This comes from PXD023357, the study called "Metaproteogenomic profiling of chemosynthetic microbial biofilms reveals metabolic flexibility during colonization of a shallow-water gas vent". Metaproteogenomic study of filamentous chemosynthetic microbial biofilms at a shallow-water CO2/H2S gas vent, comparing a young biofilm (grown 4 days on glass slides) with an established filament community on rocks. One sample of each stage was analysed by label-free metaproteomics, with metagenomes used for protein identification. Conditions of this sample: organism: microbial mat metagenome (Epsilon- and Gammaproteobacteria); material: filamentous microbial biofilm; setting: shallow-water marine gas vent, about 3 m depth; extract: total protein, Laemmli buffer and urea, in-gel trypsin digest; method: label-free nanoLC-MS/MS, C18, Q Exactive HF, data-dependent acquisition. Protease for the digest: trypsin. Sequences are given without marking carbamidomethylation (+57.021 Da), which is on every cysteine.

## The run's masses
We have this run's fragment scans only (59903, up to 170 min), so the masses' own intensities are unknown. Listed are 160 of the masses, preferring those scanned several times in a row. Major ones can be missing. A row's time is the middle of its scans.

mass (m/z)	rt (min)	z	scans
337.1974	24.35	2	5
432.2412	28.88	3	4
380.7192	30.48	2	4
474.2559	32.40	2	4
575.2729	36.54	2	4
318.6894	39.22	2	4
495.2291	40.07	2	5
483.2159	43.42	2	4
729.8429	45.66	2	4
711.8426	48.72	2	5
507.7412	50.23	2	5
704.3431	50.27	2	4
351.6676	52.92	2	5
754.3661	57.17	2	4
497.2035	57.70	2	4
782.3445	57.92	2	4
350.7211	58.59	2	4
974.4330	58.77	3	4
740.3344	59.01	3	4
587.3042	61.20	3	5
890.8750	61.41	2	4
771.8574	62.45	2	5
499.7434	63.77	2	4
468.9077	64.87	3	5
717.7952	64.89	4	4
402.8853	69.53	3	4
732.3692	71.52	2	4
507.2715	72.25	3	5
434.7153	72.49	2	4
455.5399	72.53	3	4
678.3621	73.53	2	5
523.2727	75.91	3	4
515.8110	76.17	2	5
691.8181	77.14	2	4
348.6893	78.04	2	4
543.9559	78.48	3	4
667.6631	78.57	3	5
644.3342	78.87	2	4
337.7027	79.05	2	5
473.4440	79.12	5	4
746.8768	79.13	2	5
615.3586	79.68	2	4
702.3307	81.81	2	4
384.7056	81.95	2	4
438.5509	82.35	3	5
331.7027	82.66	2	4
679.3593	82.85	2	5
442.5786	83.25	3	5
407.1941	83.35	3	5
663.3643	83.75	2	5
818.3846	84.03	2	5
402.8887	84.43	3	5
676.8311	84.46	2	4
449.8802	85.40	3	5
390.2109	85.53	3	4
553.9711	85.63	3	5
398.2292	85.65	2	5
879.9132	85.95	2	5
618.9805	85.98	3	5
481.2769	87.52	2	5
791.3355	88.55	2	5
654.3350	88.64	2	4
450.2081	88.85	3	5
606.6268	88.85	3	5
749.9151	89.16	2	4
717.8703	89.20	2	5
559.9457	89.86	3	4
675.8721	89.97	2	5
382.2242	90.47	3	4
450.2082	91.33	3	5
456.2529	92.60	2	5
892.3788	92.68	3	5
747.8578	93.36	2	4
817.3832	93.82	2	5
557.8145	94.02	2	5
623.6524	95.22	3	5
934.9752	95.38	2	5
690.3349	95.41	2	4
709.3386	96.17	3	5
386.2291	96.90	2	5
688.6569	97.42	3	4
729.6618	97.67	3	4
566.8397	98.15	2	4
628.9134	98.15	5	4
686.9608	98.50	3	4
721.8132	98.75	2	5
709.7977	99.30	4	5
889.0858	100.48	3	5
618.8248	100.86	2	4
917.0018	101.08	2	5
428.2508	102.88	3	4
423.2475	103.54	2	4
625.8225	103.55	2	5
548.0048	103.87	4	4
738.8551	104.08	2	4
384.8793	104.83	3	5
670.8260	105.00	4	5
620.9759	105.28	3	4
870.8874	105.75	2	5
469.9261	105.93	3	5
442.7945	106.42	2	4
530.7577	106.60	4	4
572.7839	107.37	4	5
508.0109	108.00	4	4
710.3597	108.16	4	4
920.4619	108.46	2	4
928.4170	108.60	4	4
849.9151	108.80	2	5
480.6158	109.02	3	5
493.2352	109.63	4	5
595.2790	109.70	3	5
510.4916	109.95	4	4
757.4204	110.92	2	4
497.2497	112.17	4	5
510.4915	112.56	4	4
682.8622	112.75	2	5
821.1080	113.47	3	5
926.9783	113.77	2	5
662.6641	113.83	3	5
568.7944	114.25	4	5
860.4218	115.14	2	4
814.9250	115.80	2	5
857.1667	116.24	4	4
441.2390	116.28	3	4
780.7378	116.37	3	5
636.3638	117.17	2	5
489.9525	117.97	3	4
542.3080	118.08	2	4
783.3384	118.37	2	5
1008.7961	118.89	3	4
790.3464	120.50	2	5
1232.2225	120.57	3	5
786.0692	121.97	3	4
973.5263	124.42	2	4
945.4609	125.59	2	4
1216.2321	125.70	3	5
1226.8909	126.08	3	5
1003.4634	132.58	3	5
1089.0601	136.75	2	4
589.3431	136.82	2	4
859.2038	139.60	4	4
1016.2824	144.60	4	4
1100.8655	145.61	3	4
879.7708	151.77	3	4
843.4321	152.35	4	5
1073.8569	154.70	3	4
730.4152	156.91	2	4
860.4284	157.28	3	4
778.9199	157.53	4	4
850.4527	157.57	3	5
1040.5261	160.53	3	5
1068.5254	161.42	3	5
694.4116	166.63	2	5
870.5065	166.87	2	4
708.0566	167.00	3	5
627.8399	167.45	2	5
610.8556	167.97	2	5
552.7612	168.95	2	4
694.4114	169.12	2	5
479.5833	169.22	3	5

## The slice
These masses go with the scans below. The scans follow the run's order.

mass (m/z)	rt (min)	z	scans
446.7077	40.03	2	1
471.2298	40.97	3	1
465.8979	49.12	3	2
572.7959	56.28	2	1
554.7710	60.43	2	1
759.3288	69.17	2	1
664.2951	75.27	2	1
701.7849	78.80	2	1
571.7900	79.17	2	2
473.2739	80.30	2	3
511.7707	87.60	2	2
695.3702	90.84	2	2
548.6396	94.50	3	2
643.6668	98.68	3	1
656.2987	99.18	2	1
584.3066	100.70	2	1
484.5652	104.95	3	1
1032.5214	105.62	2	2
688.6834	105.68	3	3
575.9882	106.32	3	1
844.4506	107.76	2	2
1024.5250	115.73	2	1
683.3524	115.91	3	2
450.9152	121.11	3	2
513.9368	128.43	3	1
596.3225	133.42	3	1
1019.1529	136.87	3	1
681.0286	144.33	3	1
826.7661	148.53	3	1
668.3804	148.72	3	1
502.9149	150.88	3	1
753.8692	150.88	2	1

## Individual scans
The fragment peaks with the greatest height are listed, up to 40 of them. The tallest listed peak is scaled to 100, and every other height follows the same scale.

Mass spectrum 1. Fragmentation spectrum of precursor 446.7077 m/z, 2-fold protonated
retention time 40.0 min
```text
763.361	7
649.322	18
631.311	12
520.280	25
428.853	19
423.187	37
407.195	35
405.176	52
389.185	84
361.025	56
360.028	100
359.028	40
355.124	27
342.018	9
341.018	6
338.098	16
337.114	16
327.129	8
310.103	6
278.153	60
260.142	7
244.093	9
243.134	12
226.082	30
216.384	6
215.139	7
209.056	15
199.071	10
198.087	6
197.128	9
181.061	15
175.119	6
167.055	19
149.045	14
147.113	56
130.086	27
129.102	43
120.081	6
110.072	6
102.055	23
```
Peak annotations:
  147.113 y1 +K
  278.153 y2 +M
  407.195 y3 +E
  520.280 y4 +I
  649.322 y5 +E
  763.361 y6 +N
  244.093 b2 +EN
  129.102 y1-H2O
  130.086 y1-NH3
  260.142 y2-H2O
  389.185 y3-H2O
  631.311 y5-H2O
  226.082 b2-H2O
  355.124 b3-H2O
  102.055 a1
  215.139 int(EI-CO)
  243.134 int(EI)
Candidate peptides:
- ENEIEMK (high)

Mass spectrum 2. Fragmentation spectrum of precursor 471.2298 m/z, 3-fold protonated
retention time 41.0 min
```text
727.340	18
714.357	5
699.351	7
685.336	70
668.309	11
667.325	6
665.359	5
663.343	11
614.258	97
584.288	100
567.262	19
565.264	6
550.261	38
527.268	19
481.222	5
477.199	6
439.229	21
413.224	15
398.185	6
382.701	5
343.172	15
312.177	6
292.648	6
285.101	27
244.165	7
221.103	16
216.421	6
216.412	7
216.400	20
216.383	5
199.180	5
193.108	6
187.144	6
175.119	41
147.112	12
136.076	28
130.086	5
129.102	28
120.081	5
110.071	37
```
Peak annotations:
  175.119 y1 +R
  312.177 y2 +H
  413.224 y3 +T
  527.268 y4 +N
  584.288 y5 +G
  292.648 y5^2
  685.336 y6 +T
  343.172 y6^2
  285.101 b2 +HM[Oxidation]
  398.185 b3 +L
  614.258 b5 +TD
  727.340 b6 +I
  567.262 y5-NH3
  667.325 y6-H2O
  668.309 y6-NH3
  221.103 b2-CH4SO
  481.222 b4-H2O
  550.261 b5-CH4SO
  663.343 b6-CH4SO
  699.351 a6
  477.199 int(M[Oxidation]LTD)
  110.071 immonium H
Candidate peptides:
- HM[Oxidation]LTDITGNTHR (very high)

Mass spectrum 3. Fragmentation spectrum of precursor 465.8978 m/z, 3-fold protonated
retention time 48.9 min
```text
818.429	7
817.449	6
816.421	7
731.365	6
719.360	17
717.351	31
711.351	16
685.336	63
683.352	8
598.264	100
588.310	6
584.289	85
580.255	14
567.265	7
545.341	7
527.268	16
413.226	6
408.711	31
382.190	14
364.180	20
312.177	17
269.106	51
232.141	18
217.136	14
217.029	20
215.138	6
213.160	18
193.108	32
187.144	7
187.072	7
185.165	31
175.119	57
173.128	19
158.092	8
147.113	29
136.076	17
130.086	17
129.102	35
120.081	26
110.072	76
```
Relative to scan 2, the neutral mass is about 16.00 Da lighter. Shared peaks include scan 2's y1, y2, y3, y4, y5 and y6. Shifted by that mass: scan 2's b2 to 269.106, b3 to 382.190, b5 to 598.264, b6 to 711.351.
Peak annotations:
  175.119 y1 +R
  312.177 y2 +H
  413.226 y3 +T
  527.268 y4 +N
  584.289 y5 +G
  685.336 y6 +T
  269.106 b2 +HM
  382.190 b3 +L
  598.264 b5 +TD
  711.351 b6 +I
  158.092 y1-NH3
  567.265 y5-NH3
  364.180 b3-H2O
  580.255 b5-H2O
  683.352 a6
  187.144 int(LT-CO)
  215.138 int(LT)
  110.072 immonium H
Candidate peptides:
- HMLTDITGNTHR (very high)

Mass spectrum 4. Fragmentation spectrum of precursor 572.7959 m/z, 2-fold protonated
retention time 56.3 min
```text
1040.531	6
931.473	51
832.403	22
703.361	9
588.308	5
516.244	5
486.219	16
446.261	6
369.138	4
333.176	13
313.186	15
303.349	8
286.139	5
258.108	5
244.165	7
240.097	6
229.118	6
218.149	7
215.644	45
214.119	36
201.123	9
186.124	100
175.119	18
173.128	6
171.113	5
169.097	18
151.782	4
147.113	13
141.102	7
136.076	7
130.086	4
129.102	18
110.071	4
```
Peak annotations:
  147.113 y1 +K
  218.149 y2 +A
  333.176 y3 +D
  446.261 y4 +I
  703.361 y6 +QE
  832.403 y7 +E
  931.473 y8 +V
  214.119 b2 +NV
  313.186 b3 +V
  129.102 y1-H2O
  130.086 y1-NH3
  201.123 y2-NH3
  186.124 a2
  229.118 int(VE)
  240.097 int(EQ-H2O)
  258.108 int(EQ)
  486.219 int(VEQE)
Candidate peptides:
- NVVEQEIDAK (very high)

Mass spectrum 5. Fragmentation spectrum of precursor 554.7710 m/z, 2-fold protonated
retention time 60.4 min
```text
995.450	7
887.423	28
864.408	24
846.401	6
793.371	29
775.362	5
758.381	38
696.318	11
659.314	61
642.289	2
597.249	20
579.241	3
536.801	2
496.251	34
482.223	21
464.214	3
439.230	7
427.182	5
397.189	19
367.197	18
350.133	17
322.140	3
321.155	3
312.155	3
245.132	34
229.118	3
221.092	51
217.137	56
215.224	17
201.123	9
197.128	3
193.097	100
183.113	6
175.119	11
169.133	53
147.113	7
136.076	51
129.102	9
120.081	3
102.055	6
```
Peak annotations:
  147.113 y1 +K
  367.197 y3 +GY
  482.223 y4 +N[Deamidated]
  597.249 y5 +D
  696.318 y6 +V
  793.371 y7 +P
  397.189 y7^2
  864.408 y8 +A
  995.450 y9 +M
  245.132 b2 +IM
  129.102 y1-H2O
  464.214 y4-H2O
  579.241 y5-H2O
  775.362 y7-H2O
  846.401 y8-H2O
  217.137 a2
  312.155 int(PVD)
  427.182 int(PVDN[Deamidated])
  136.076 immonium Y
Candidate peptides:
- IMAPVDN[Deamidated]GYK (very high)

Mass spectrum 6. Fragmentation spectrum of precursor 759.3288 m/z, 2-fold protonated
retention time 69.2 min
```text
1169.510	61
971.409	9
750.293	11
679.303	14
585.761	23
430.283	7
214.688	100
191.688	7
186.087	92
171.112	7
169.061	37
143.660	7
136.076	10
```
Peak annotations:
  679.303 y6
  971.409 y8 +YE
  1169.510 y10 +PT
  186.087 b2 +GQ
  169.061 b2-NH3
  136.076 immonium Y
Candidate peptides:
- GQYPTYEGSDWSK (high)

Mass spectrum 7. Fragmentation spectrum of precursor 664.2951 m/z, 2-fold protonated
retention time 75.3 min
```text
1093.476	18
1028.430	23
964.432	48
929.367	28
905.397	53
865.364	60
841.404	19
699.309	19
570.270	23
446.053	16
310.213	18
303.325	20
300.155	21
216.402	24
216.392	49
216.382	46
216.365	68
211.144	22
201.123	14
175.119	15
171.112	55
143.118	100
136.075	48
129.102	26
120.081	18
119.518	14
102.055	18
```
Peak annotations:
  175.119 y1 +R
  570.270 y4 +TFM[Oxidation]
  699.309 y5 +E
  929.367 y7 +DD
  1028.430 y8 +V
  171.112 b2 +GI
  300.155 b3 +E
  865.364 y7-CH4SO
  964.432 y8-CH4SO
  1093.476 y9-CH4SO
  143.118 a2
  102.055 immonium E
  120.081 immonium F
Candidate peptides:
- GIEVDDETFM[Oxidation]R (very high)

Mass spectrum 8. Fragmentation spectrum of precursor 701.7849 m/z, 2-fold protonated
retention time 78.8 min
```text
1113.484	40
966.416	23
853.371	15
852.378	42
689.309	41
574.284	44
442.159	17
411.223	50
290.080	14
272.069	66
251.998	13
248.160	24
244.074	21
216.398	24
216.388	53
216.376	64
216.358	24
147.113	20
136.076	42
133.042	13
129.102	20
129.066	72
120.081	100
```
Peak annotations:
  147.113 y1 +K
  248.160 y2 +T
  411.223 y3 +Y
  574.284 y4 +Y
  689.309 y5 +D
  852.378 y6 +Y
  966.416 y7 +N
  1113.484 y8 +F
  290.080 b2 +EC
  129.102 y1-H2O
  272.069 b2-H2O
  442.159 int(YDY)
  120.081 immonium F
  133.042 immonium C(cam)
  136.076 immonium Y
Candidate peptides:
- ECFNYDYYTK (very high)

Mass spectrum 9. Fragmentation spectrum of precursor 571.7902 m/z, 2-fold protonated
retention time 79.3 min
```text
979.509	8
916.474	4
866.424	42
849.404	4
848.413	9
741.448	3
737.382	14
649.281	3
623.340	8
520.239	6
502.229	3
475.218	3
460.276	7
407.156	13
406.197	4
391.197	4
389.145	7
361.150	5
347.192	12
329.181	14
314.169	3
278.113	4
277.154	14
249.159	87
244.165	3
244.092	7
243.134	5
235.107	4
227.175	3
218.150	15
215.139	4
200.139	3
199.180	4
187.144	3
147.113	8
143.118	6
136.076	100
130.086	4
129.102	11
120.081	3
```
Peak annotations:
  147.113 y1 +K
  218.150 y2 +A
  347.192 y3 +E
  460.276 y4 +L
  623.340 y5 +Y
  737.382 y6 +N
  866.424 y7 +E
  979.509 y8 +I
  277.154 b2 +YI
  406.197 b3 +E
  520.239 b4 +N
  129.102 y1-H2O
  130.086 y1-NH3
  200.139 y2-H2O
  329.181 y3-H2O
  848.413 y7-H2O
  849.404 y7-NH3
  502.229 b4-H2O
  249.159 a2
  215.139 int(IE-CO)
  243.134 int(IE)
  244.092 int(EN)
  278.113 int(NY)
  314.169 int(LEA)
  389.145 int(ENY-H2O)
  391.197 int(NYL)
  407.156 int(ENY)
  136.076 immonium Y
Candidate peptides:
- YIENYLEAK (very high)

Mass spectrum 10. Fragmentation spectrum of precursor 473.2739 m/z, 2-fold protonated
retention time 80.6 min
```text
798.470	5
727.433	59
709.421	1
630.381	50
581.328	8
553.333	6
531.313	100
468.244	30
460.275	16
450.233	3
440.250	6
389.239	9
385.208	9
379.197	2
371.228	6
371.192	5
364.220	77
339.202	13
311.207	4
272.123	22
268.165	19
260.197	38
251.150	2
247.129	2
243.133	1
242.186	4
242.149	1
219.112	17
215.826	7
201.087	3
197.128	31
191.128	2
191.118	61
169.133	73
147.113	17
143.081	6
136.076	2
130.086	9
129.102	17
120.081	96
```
Peak annotations:
  147.113 y1 +K
  260.197 y2 +L
  389.239 y3 +E
  460.275 y4 +A
  531.313 y5 +A
  630.381 y6 +V
  727.433 y7 +P
  364.220 y7^2
  798.470 y8 +A
  219.112 b2 +FA
  129.102 y1-H2O
  130.086 y1-NH3
  242.186 y2-H2O
  371.228 y3-H2O
  709.421 y7-H2O
  191.118 a2
  143.081 int(AA)
  169.133 int(PV-CO)
  197.128 int(PV)
  201.087 int(AE)
  242.149 int(VAA)
  243.133 int(EL)
  268.165 int(APV)
  272.123 int(AAE)
  339.202 int(APVA)
  371.192 int(VAAE)
  385.208 int(AAEL)
  468.244 int(PVAAE)
  581.328 int(PVAAEL)
  120.081 immonium F
Candidate peptides:
- FAPVAAELK (very high)

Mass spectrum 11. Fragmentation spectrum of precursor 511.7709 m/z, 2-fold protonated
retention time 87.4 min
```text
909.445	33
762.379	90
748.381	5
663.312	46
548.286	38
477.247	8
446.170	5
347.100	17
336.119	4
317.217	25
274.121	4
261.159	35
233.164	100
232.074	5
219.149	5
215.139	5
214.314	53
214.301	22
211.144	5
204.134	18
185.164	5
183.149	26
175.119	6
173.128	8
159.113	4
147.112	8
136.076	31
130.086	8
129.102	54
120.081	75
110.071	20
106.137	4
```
Peak annotations:
  147.112 y1 +K
  204.134 y2 +G
  317.217 y3 +L
  477.247 y4 +C
  548.286 y5 +A
  663.312 y6 +D
  762.379 y7 +V
  909.445 y8 +F
  261.159 b2 +IF
  129.102 y1-H2O
  130.086 y1-NH3
  233.164 a2
  232.074 int(AC)
  274.121 int(CL)
  347.100 int(DAC)
  446.170 int(VDAC)
  120.081 immonium F
Candidate peptides:
- IFVDACLGK (very high)

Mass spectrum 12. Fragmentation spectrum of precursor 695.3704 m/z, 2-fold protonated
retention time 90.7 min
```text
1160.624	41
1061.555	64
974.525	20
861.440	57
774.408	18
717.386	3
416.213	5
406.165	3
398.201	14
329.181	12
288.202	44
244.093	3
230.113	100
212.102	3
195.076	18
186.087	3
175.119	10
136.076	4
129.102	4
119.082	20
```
Peak annotations:
  175.119 y1 +R
  288.202 y2 +I
  717.386 y6
  774.408 y7 +G
  861.440 y8 +S
  974.525 y9 +I
  1061.555 y10 +S
  1160.624 y11 +V
  230.113 b2 +TQ
  329.181 b3 +V
  416.213 b4 +S
  212.102 b2-H2O
  398.201 b4-H2O
Candidate peptides:
- TQVSISGNSLDIR (very high)

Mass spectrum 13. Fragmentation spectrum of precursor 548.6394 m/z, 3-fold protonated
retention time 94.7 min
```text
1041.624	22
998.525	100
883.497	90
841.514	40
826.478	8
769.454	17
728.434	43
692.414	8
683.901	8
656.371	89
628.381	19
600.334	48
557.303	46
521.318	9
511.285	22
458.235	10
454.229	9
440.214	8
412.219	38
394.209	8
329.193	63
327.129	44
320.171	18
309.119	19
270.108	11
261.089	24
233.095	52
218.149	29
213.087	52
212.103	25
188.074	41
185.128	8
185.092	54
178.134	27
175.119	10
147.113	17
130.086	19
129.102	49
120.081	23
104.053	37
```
Peak annotations:
  147.113 y1 +K
  218.149 y2 +A
  600.334 y6
  728.434 y7 +K
  841.514 y8 +I
  1041.624 y10 +SI
  521.318 y10^2
  628.381 y12^2 +TL
  692.414 y13^2 +Q
  261.089 b2 +ME
  129.102 y1-H2O
  130.086 y1-NH3
  683.901 y13-NH3^2
  233.095 a2
  412.219 int(KPDA)
  454.229 int(PDAVA)
  104.053 immonium M
Candidate peptides:
- MEQTLSIIKPDAVAK (very high)

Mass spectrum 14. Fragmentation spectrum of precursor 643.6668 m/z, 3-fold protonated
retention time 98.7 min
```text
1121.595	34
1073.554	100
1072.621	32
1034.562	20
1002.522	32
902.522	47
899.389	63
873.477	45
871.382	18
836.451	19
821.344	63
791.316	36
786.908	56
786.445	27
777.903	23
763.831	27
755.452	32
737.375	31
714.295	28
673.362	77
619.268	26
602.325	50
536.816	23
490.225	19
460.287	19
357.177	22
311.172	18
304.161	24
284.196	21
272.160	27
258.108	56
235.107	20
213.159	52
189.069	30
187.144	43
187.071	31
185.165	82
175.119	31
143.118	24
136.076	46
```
Peak annotations:
  175.119 y1 +R
  460.287 y4 +ATL
  1034.562 y10
  1121.595 y11 +S
  737.375 y15^2
  786.908 y16^2 +V
  836.451 y17^2 +V
  258.108 b3 +AEG
  357.177 b4 +V
  777.903 y16-H2O^2
Candidate peptides:
- AEGVVSAGHSGATMTLATLR (high)

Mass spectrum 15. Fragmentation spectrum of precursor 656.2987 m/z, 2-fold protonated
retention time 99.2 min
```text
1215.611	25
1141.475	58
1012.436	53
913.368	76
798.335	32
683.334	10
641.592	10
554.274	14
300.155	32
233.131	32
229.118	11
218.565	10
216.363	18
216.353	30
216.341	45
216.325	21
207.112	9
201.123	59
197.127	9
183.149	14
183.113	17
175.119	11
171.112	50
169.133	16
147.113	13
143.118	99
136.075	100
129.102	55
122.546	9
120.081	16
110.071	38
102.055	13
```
Relative to scan 7, this peptide measures about 15.99 Da lighter. The peaks in common include scan 7's b2, b3 and y1. Shifted by that mass: scan 7's y4 to 554.274, y7 to 913.368, y8 to 1012.436.
Peak annotations:
  175.119 y1 +R
  554.274 y4 +TFM
  798.335 y6 +DE
  913.368 y7 +D
  1012.436 y8 +V
  1141.475 y9 +E
  171.112 b2 +GI
  300.155 b3 +E
  143.118 a2
  201.123 int(EV-CO)
  229.118 int(EV)
  102.055 immonium E
  120.081 immonium F
Candidate peptides:
- GIEVDDETFMR (very high)

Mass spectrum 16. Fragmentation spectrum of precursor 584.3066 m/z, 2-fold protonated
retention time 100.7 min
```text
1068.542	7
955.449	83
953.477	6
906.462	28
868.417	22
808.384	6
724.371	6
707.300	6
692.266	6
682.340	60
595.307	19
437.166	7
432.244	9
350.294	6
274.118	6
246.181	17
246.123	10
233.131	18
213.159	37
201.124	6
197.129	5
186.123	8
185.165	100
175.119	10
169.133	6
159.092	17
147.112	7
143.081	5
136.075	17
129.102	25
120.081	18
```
Peak annotations:
  147.112 y1 +K
  246.181 y2 +V
  432.244 y4 +GE
  595.307 y5 +Y
  682.340 y6 +S
  868.417 y7 +W
  955.449 y8 +S
  1068.542 y9 +L
  213.159 b2 +VL
  129.102 y1-H2O
  185.165 a2
  201.124 int(LS)
  246.123 int(SW-CO)
  274.118 int(SW)
  437.166 int(SYGE)
  136.075 immonium Y
  159.092 immonium W
Candidate peptides:
- VLSWSYGEVK (very high)

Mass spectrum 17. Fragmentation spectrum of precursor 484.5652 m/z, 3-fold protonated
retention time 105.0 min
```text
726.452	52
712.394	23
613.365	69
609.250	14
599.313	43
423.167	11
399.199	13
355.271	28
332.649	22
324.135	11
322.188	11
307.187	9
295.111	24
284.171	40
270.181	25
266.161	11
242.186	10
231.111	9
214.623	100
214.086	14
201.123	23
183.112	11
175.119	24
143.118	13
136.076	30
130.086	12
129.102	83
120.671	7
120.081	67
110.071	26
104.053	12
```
Peak annotations:
  284.171 y2 +HK
  399.199 y3 +D
  599.313 y5 +TV
  712.394 y6 +L
  295.111 b2 +FM[Oxidation]
  423.167 b3 +Q
  609.250 b4 +W
  129.102 y1-H2O
  130.086 y1-NH3
  266.161 y2-H2O
  231.111 b2-CH4SO
  104.053 immonium M
  110.071 immonium H
  120.081 immonium F
Candidate peptides:
- FM[Oxidation]QWMLTVDHK (very high)

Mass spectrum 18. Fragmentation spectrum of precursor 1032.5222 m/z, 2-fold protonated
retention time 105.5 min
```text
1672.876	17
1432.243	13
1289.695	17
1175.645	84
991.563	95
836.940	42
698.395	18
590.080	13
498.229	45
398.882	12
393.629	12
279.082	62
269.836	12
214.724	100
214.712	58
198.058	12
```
Peak annotations:
  698.395 y7
  991.563 y10 +PPV
  1175.645 y12 +PS
  1289.695 y13 +N
  1672.876 y18
  836.940 y18^2
  279.082 b2 +MM[Oxidation]
  498.229 int(PAGSAN)
Candidate peptides:
- MM[Oxidation]IPAGSANPSPPVGPALGQR (low)
- M[Oxidation]MIPAGSANPSPPVGPALGQR (very low)

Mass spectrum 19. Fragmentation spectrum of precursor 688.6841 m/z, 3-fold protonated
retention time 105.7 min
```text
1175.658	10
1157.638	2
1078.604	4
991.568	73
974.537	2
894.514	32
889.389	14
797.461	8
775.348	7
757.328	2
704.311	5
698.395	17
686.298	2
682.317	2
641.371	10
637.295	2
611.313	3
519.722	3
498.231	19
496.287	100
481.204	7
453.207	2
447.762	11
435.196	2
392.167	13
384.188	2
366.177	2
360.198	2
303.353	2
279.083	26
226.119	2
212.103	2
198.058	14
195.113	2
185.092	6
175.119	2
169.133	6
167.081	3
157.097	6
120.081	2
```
Peak annotations:
  175.119 y1 +R
  360.198 y3 +GQ
  641.371 y6 +PAL
  698.395 y7 +G
  797.461 y8 +V
  894.514 y9 +P
  447.762 y9^2
  991.568 y10 +P
  496.287 y10^2
  1078.604 y11 +S
  1175.658 y12 +P
  279.083 b2 +M[Oxidation]M
  392.167 b3 +I
  704.311 b7
  775.348 b8 +A
  889.389 b9 +N
  974.537 y10-NH3
  1157.638 y12-H2O
  686.298 b7-H2O
  157.097 int(VG)
  167.081 int(PS-H2O)
  185.092 int(PS)
  195.113 int(PP)
  212.103 int(NP)
  226.119 int(PAG)
  384.188 int(PAGSA)
  498.231 int(PAGSAN)
Candidate peptides:
- M[Oxidation]MIPAGSANPSPPVGPALGQR (moderate)
- MM[Oxidation]IPAGSANPSPPVGPALGQR (very low)

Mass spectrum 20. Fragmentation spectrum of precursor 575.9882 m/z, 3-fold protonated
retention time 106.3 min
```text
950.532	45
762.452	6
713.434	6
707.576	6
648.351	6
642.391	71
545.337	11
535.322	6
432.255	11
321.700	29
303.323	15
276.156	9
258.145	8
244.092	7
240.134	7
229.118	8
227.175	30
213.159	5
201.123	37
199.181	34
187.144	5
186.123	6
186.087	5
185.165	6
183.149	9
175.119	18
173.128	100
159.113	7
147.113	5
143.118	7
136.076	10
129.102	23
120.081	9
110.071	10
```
Peak annotations:
  175.119 y1 +R
  432.255 y4 +GSI
  545.337 y5 +I
  642.391 y6 +P
  321.700 y6^2
  713.434 y7 +A
  227.175 b2 +II
  199.181 a2
  240.134 int(AAP)
  244.092 int(GAD)
  258.145 int(ISG)
Candidate peptides:
- IIISGADGGTGAAPIGSIR (high)

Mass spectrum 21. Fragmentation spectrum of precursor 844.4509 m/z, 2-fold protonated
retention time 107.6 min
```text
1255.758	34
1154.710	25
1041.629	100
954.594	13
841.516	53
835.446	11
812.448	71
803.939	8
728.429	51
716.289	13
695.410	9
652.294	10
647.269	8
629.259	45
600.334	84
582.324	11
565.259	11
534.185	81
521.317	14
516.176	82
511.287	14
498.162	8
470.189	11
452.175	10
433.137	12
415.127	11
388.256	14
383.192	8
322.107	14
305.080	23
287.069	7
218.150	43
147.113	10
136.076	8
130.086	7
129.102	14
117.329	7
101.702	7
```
Against scan 13, the neutral mass is about 43.99 Da heavier. The peaks in common include scan 13's y1, y2, y6, y7, y8, y10 and y10^2. Moved by the same mass: scan 13's b2 to 305.080.
Peak annotations:
  147.113 y1 +K
  218.150 y2 +A
  388.256 y4 +AV
  600.334 y6 +PD
  728.429 y7 +K
  841.516 y8 +I
  954.594 y9 +I
  1041.629 y10 +S
  521.317 y10^2
  1154.710 y11 +L
  1255.758 y12 +T
  305.080 b2 +[Formyl]-M[Oxidation]E
  433.137 b3 +Q
  534.185 b4 +T
  647.269 b5 +L
  129.102 y1-H2O
  130.086 y1-NH3
  582.324 y6-H2O
  287.069 b2-H2O
  415.127 b3-H2O
  470.189 b4-CH4SO
  516.176 b4-H2O
  629.259 b5-H2O
  716.289 b6-H2O
  812.448 p-CH4SO^2
  835.446 p-H2O^2
  383.192 int(PDAV)
Candidate peptides:
- [Formyl]-M[Oxidation]EQTLSIIKPDAVAK (high)

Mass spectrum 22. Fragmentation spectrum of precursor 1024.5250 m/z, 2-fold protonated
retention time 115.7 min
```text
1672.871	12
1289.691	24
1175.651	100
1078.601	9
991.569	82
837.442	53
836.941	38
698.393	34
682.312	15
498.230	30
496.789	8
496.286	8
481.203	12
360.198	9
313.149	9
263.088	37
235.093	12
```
Peak annotations:
  360.198 y3 +GQR
  698.393 y7
  991.569 y10 +PPV
  496.286 y10^2
  1078.601 y11 +S
  1175.651 y12 +P
  1289.691 y13 +N
  1672.871 y18
  836.941 y18^2
  263.088 b2 +MM
  235.093 a2
  313.149 int(PAGS)
  498.230 int(PAGSAN)
  496.789 y10^2 13C
  837.442 y18^2 13C
Candidate peptides:
- MMIPAGSANPSPPVGPALGQR (high)

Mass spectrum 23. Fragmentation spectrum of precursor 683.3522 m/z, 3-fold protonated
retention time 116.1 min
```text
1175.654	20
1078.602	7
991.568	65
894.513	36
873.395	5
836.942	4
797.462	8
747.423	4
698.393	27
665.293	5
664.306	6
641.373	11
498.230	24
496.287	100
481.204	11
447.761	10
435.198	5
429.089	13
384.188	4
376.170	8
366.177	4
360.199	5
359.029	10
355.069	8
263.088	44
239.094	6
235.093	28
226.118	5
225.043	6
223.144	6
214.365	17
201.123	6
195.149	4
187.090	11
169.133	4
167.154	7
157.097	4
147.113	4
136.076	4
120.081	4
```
Same neutral mass as scan 22, at another charge and at about the same time. Shared peaks include scan 22's b2, y3, y7, y10, y10^2, y11, y12 and y18^2.
Peak annotations:
  360.199 y3 +GQR
  641.373 y6 +PAL
  698.393 y7 +G
  797.462 y8 +V
  894.513 y9 +P
  447.761 y9^2
  991.568 y10 +P
  496.287 y10^2
  1078.602 y11 +S
  1175.654 y12 +P
  836.942 y18^2
  263.088 b2 +MM
  376.170 b3 +I
  873.395 b9
  235.093 a2
  157.097 int(VG)
  226.118 int(PAG)
  384.188 int(PAGSA)
  498.230 int(PAGSAN)
Candidate peptides:
- MMIPAGSANPSPPVGPALGQR (very high)

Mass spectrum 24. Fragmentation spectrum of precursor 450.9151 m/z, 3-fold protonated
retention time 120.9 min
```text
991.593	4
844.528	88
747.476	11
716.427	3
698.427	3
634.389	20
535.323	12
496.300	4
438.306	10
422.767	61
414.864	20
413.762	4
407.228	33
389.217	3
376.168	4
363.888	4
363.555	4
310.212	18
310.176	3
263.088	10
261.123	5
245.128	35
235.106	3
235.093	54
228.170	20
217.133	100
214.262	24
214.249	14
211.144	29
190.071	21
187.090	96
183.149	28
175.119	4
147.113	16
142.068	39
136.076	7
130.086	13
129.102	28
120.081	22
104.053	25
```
Peak annotations:
  147.113 y1 +K
  310.176 y2 +Y
  407.228 y3 +P
  535.323 y4 +K
  634.389 y5 +V
  747.476 y6 +I
  844.528 y7 +P
  422.767 y7^2
  991.593 y8 +F
  496.300 y8^2
  363.555 y9^3 +P
  263.088 b2 +MM
  129.102 y1-H2O
  130.086 y1-NH3
  389.217 y3-H2O
  235.093 a2
  183.149 int(PI-CO)
  211.144 int(PI)
  217.133 int(PF-CO)
  228.170 int(VK)
  245.128 int(PF)
  261.123 int(PY)
  310.212 int(PIV)
  376.168 int(MPF)
  438.306 int(PIVK)
  698.427 int(PIVKPY)
  104.053 immonium M
  120.081 immonium F
  136.076 immonium Y
  363.888 y9^3 13C
Candidate peptides:
- MMPFPIVKPYK (very high)

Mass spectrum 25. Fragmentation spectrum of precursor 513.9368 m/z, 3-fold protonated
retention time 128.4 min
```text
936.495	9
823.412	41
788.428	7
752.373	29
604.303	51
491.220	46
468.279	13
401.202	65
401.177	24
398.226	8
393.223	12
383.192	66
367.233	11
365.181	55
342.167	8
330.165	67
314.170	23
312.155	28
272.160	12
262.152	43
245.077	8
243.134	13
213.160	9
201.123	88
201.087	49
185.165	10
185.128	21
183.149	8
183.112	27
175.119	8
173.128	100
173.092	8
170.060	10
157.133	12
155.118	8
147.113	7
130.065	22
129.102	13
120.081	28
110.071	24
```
Peak annotations:
  175.119 y1 +R
  262.152 y2 +S
  491.220 y4 +ND
  604.303 y5 +L
  788.428 y7 +AI
  185.128 b2 +AI
  393.223 b4 +AH
  752.373 b7 +MVE
  823.412 b8 +A
  936.495 b9 +I
  157.133 a2
  314.170 int(EAI)
  110.071 immonium H
Candidate peptides:
- AIAHMVEAILNDSR (very high)

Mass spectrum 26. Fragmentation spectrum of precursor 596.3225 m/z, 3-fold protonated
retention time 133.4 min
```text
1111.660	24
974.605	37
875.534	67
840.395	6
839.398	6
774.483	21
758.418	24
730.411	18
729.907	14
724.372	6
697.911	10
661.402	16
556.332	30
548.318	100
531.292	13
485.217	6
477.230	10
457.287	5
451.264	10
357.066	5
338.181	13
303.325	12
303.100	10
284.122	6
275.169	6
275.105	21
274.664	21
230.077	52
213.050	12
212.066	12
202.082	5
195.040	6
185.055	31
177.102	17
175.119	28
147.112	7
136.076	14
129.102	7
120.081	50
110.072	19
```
Peak annotations:
  175.119 y1 +R
  451.264 y3 +YI
  548.318 y4 +P
  274.664 y4^2
  661.402 y5 +L
  774.483 y6 +L
  875.534 y7 +T
  974.605 y8 +V
  1111.660 y9 +H
  556.332 y9^2
  729.907 y12^2 +M[Oxidation]SI
  230.077 b2 +DN
  531.292 y4-NH3
  697.911 y12-CH4SO^2
  212.066 b2-H2O
  213.050 b2-NH3
  202.082 a2
  338.181 int(SIH)
  485.217 int(M[Oxidation]SIH)
  110.072 immonium H
  136.076 immonium Y
  730.411 y12^2 13C
Candidate peptides:
- DNVM[Oxidation]SIHVTLLPYIR (very high)

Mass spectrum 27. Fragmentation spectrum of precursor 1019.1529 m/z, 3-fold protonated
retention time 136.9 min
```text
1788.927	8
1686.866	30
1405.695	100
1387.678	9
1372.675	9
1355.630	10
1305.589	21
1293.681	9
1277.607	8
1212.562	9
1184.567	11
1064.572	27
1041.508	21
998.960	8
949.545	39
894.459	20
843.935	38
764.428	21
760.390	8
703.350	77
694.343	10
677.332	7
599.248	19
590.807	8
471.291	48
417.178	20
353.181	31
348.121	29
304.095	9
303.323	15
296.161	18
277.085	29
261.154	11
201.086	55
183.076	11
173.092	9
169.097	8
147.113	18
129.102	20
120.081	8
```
Peak annotations:
  147.113 y1 +K
  764.428 y7
  949.545 y9 +GK
  1184.567 y22^2
  1277.607 y24^2 +DA
  201.086 b2 +EA
  1355.630 b26^2
  129.102 y1-H2O
  183.076 b2-H2O
  296.161 b3-H2O
  353.181 b4-H2O
  599.248 b6-H2O
  173.092 a2
  304.095 int(GMD)
  417.178 int(LGMD)
  120.081 immonium F
Candidate peptides:
- EALGMDAGDIFM[Oxidation]TP[Oxidation]DIPADNGKGFTLAQK (very low)
- EALGMDAGDIFM[Oxidation]TPDIP[Oxidation]ADNGKGFTLAQK (very low)

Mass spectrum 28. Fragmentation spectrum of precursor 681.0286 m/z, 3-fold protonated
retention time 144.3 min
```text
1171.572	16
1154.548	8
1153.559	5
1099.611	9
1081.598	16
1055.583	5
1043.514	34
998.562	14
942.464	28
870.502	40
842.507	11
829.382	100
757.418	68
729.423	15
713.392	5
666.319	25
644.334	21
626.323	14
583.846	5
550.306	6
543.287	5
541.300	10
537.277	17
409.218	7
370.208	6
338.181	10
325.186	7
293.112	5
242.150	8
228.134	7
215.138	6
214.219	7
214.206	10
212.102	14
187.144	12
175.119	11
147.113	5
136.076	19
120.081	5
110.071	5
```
Peak annotations:
  175.119 y1 +R
  338.181 y2 +Y
  409.218 y3 +A
  537.277 y4 +Q
  666.319 y5 +E
  829.382 y6 +Y
  942.464 y7 +I
  1043.514 y8 +T
  1171.572 y9 +Q
  543.287 b5
  644.334 b6 +T
  757.418 b7 +L
  870.502 b8 +L
  998.562 b9 +Q
  1099.611 b10 +T
  550.306 b10^2
  1153.559 y9-H2O
  1154.548 y9-NH3
  626.323 b6-H2O
  370.208 b7-H2O^2
  1081.598 b10-H2O
  541.300 b10-H2O^2
  729.423 a7
  842.507 a8
  187.144 int(LT-CO)
  215.138 int(LT)
  242.150 int(LQ)
  293.112 int(YE)
  136.076 immonium Y
Candidate peptides:
- DRTGLTLLQTIYEQAYR (very high)

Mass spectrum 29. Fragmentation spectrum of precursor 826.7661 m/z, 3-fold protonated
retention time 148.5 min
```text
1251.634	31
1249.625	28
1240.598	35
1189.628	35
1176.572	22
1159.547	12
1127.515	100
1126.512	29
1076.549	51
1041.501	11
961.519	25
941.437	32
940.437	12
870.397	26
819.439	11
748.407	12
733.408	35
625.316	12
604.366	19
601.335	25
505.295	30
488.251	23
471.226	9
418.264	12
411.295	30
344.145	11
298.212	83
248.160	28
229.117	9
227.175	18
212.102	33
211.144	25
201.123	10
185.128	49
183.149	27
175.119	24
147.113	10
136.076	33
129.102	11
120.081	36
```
Peak annotations:
  147.113 y1 +K
  248.160 y2 +T
  418.264 y4 +AV
  505.295 y5 +S
  604.366 y6 +V
  733.408 y7 +E
  961.519 y9 +DI
  1076.549 y10 +D
  1189.628 y11 +L
  488.251 b4
  601.335 b5 +I
  748.407 b6 +F
  819.439 b7 +A
  1176.572 b11
  129.102 y1-H2O
  201.123 y4-NH3^2
  471.226 b4-NH3
  1159.547 b11-NH3
  344.145 int(LDD)
  120.081 immonium F
Candidate peptides:
- QVIM[Oxidation]IFAGNEGLLDDIEVSAVTK (very high)
Likely co-fragmented peptide: ALLLIWASYDDTIR, charge 2, m/z 825.45; its peaks: y1 175.119, b2 185.128, b3 298.212, b4 411.295, y8 940.437, y9 1126.512

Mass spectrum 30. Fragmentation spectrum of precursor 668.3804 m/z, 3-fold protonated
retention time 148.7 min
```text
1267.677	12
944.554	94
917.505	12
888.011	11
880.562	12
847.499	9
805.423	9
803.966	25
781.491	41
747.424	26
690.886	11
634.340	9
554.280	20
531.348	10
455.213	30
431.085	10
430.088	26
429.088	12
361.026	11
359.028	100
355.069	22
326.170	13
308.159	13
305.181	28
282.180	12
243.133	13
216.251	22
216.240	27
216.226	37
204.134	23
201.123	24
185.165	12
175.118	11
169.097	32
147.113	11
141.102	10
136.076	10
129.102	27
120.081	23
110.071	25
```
Peak annotations:
  175.118 y1 +R
  847.499 y7
  944.554 y8 +P
  1267.677 y11 +DAH
  634.340 y11^2
  690.886 y12^2 +L
  747.424 y13^2 +L
  803.966 y14^2 +L
  888.011 y16^2 +PA
  326.170 b3 +IDP
  308.159 b3-H2O
  201.123 a2
  282.180 int(PAL)
  110.071 immonium H
  120.081 immonium F
Candidate peptides:
- IDPALLLDAHPGELFIIR (very high)

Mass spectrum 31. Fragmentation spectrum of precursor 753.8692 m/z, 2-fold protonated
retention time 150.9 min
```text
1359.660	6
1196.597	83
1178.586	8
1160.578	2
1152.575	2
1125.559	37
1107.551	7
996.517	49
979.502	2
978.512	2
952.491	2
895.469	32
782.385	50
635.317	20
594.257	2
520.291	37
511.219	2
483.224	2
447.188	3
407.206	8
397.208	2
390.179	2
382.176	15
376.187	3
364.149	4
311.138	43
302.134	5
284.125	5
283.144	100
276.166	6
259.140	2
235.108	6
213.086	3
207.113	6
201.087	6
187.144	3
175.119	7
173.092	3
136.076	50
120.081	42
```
Peak annotations:
  175.119 y1 +R
  276.166 y2 +T
  407.206 y3 +M
  520.291 y4 +L
  635.317 y5 +D
  782.385 y6 +F
  895.469 y7 +L
  996.517 y8 +T
  1125.559 y9 +E
  1196.597 y10 +A
  1359.660 y11 +Y
  311.138 b2 +FY
  382.176 b3 +A
  511.219 b4 +E
  259.140 y2-NH3
  390.179 y3-NH3
  978.512 y8-H2O
  1107.551 y9-H2O
  1178.586 y10-H2O
  594.257 b5-H2O
  283.144 a2
  483.224 a4
  173.092 int(AE-CO)
  201.087 int(AE)
  207.113 int(YA-CO)
  235.108 int(YA)
  284.125 int(AET-H2O)
  302.134 int(AET)
  364.149 int(YAE)
  376.187 int(LFD)
  120.081 immonium F
  136.076 immonium Y
Candidate peptides:
- FYAETLFDLMTR (very high)

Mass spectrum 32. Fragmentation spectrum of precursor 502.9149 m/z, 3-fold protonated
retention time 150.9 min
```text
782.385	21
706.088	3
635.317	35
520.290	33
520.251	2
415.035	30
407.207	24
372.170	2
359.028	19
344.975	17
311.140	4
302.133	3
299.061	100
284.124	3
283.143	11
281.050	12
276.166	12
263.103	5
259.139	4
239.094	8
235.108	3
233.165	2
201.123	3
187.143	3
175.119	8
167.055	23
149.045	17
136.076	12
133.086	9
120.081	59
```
The same neutral mass as scan 31, in a different charge state and at about the same time. Shared peaks include scan 31's b2, y1, y2, y3, y4, y5 and y6.
Peak annotations:
  175.119 y1 +R
  276.166 y2 +T
  407.207 y3 +M
  520.290 y4 +L
  635.317 y5 +D
  782.385 y6 +F
  311.140 b2 +FY
  259.139 y2-NH3
  283.143 a2
  235.108 int(YA)
  263.103 int(FD)
  284.124 int(AET-H2O)
  302.133 int(AET)
  120.081 immonium F
  136.076 immonium Y
Candidate peptides:
- FYAETLFDLMTR (very high)

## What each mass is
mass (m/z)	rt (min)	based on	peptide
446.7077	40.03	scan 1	ENEIEMK
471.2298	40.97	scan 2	HM[Oxidation]LTDITGNTHR
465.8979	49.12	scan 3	HMLTDITGNTHR
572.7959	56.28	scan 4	NVVEQEIDAK
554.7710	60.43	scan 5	IMAPVDN[Deamidated]GYK
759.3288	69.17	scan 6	GQYPTYEGSDWSK
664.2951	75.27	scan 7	GIEVDDETFM[Oxidation]R
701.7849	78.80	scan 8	ECFNYDYYTK
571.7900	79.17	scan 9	YIENYLEAK
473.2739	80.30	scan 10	FAPVAAELK
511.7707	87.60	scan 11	IFVDACLGK
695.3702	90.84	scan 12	TQVSISGNSLDIR
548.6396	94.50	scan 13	MEQTLSIIKPDAVAK
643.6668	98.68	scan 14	AEGVVSAGHSGATMTLATLR
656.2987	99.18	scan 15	GIEVDDETFMR
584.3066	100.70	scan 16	VLSWSYGEVK
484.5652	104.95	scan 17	FM[Oxidation]QWMLTVDHK
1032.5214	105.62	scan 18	MM[Oxidation]IPAGSANPSPPVGPALGQR (site uncertain)
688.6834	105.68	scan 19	M[Oxidation]MIPAGSANPSPPVGPALGQR (site uncertain)
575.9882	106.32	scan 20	IIISGADGGTGAAPIGSIR
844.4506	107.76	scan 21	[Formyl]-M[Oxidation]EQTLSIIKPDAVAK
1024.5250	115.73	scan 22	MMIPAGSANPSPPVGPALGQR
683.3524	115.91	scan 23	MMIPAGSANPSPPVGPALGQR
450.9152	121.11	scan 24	MMPFPIVKPYK
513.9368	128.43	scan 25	AIAHMVEAILNDSR
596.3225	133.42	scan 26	DNVM[Oxidation]SIHVTLLPYIR
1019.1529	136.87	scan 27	EALGMDAGDIFM[Oxidation]TP[Oxidation]DIPADNGKGFTLAQK (only a guess)
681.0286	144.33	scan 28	DRTGLTLLQTIYEQAYR
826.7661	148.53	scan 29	QVIM[Oxidation]IFAGNEGLLDDIEVSAVTK
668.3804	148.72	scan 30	IDPALLLDAHPGELFIIR
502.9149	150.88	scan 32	FYAETLFDLMTR
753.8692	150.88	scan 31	FYAETLFDLMTR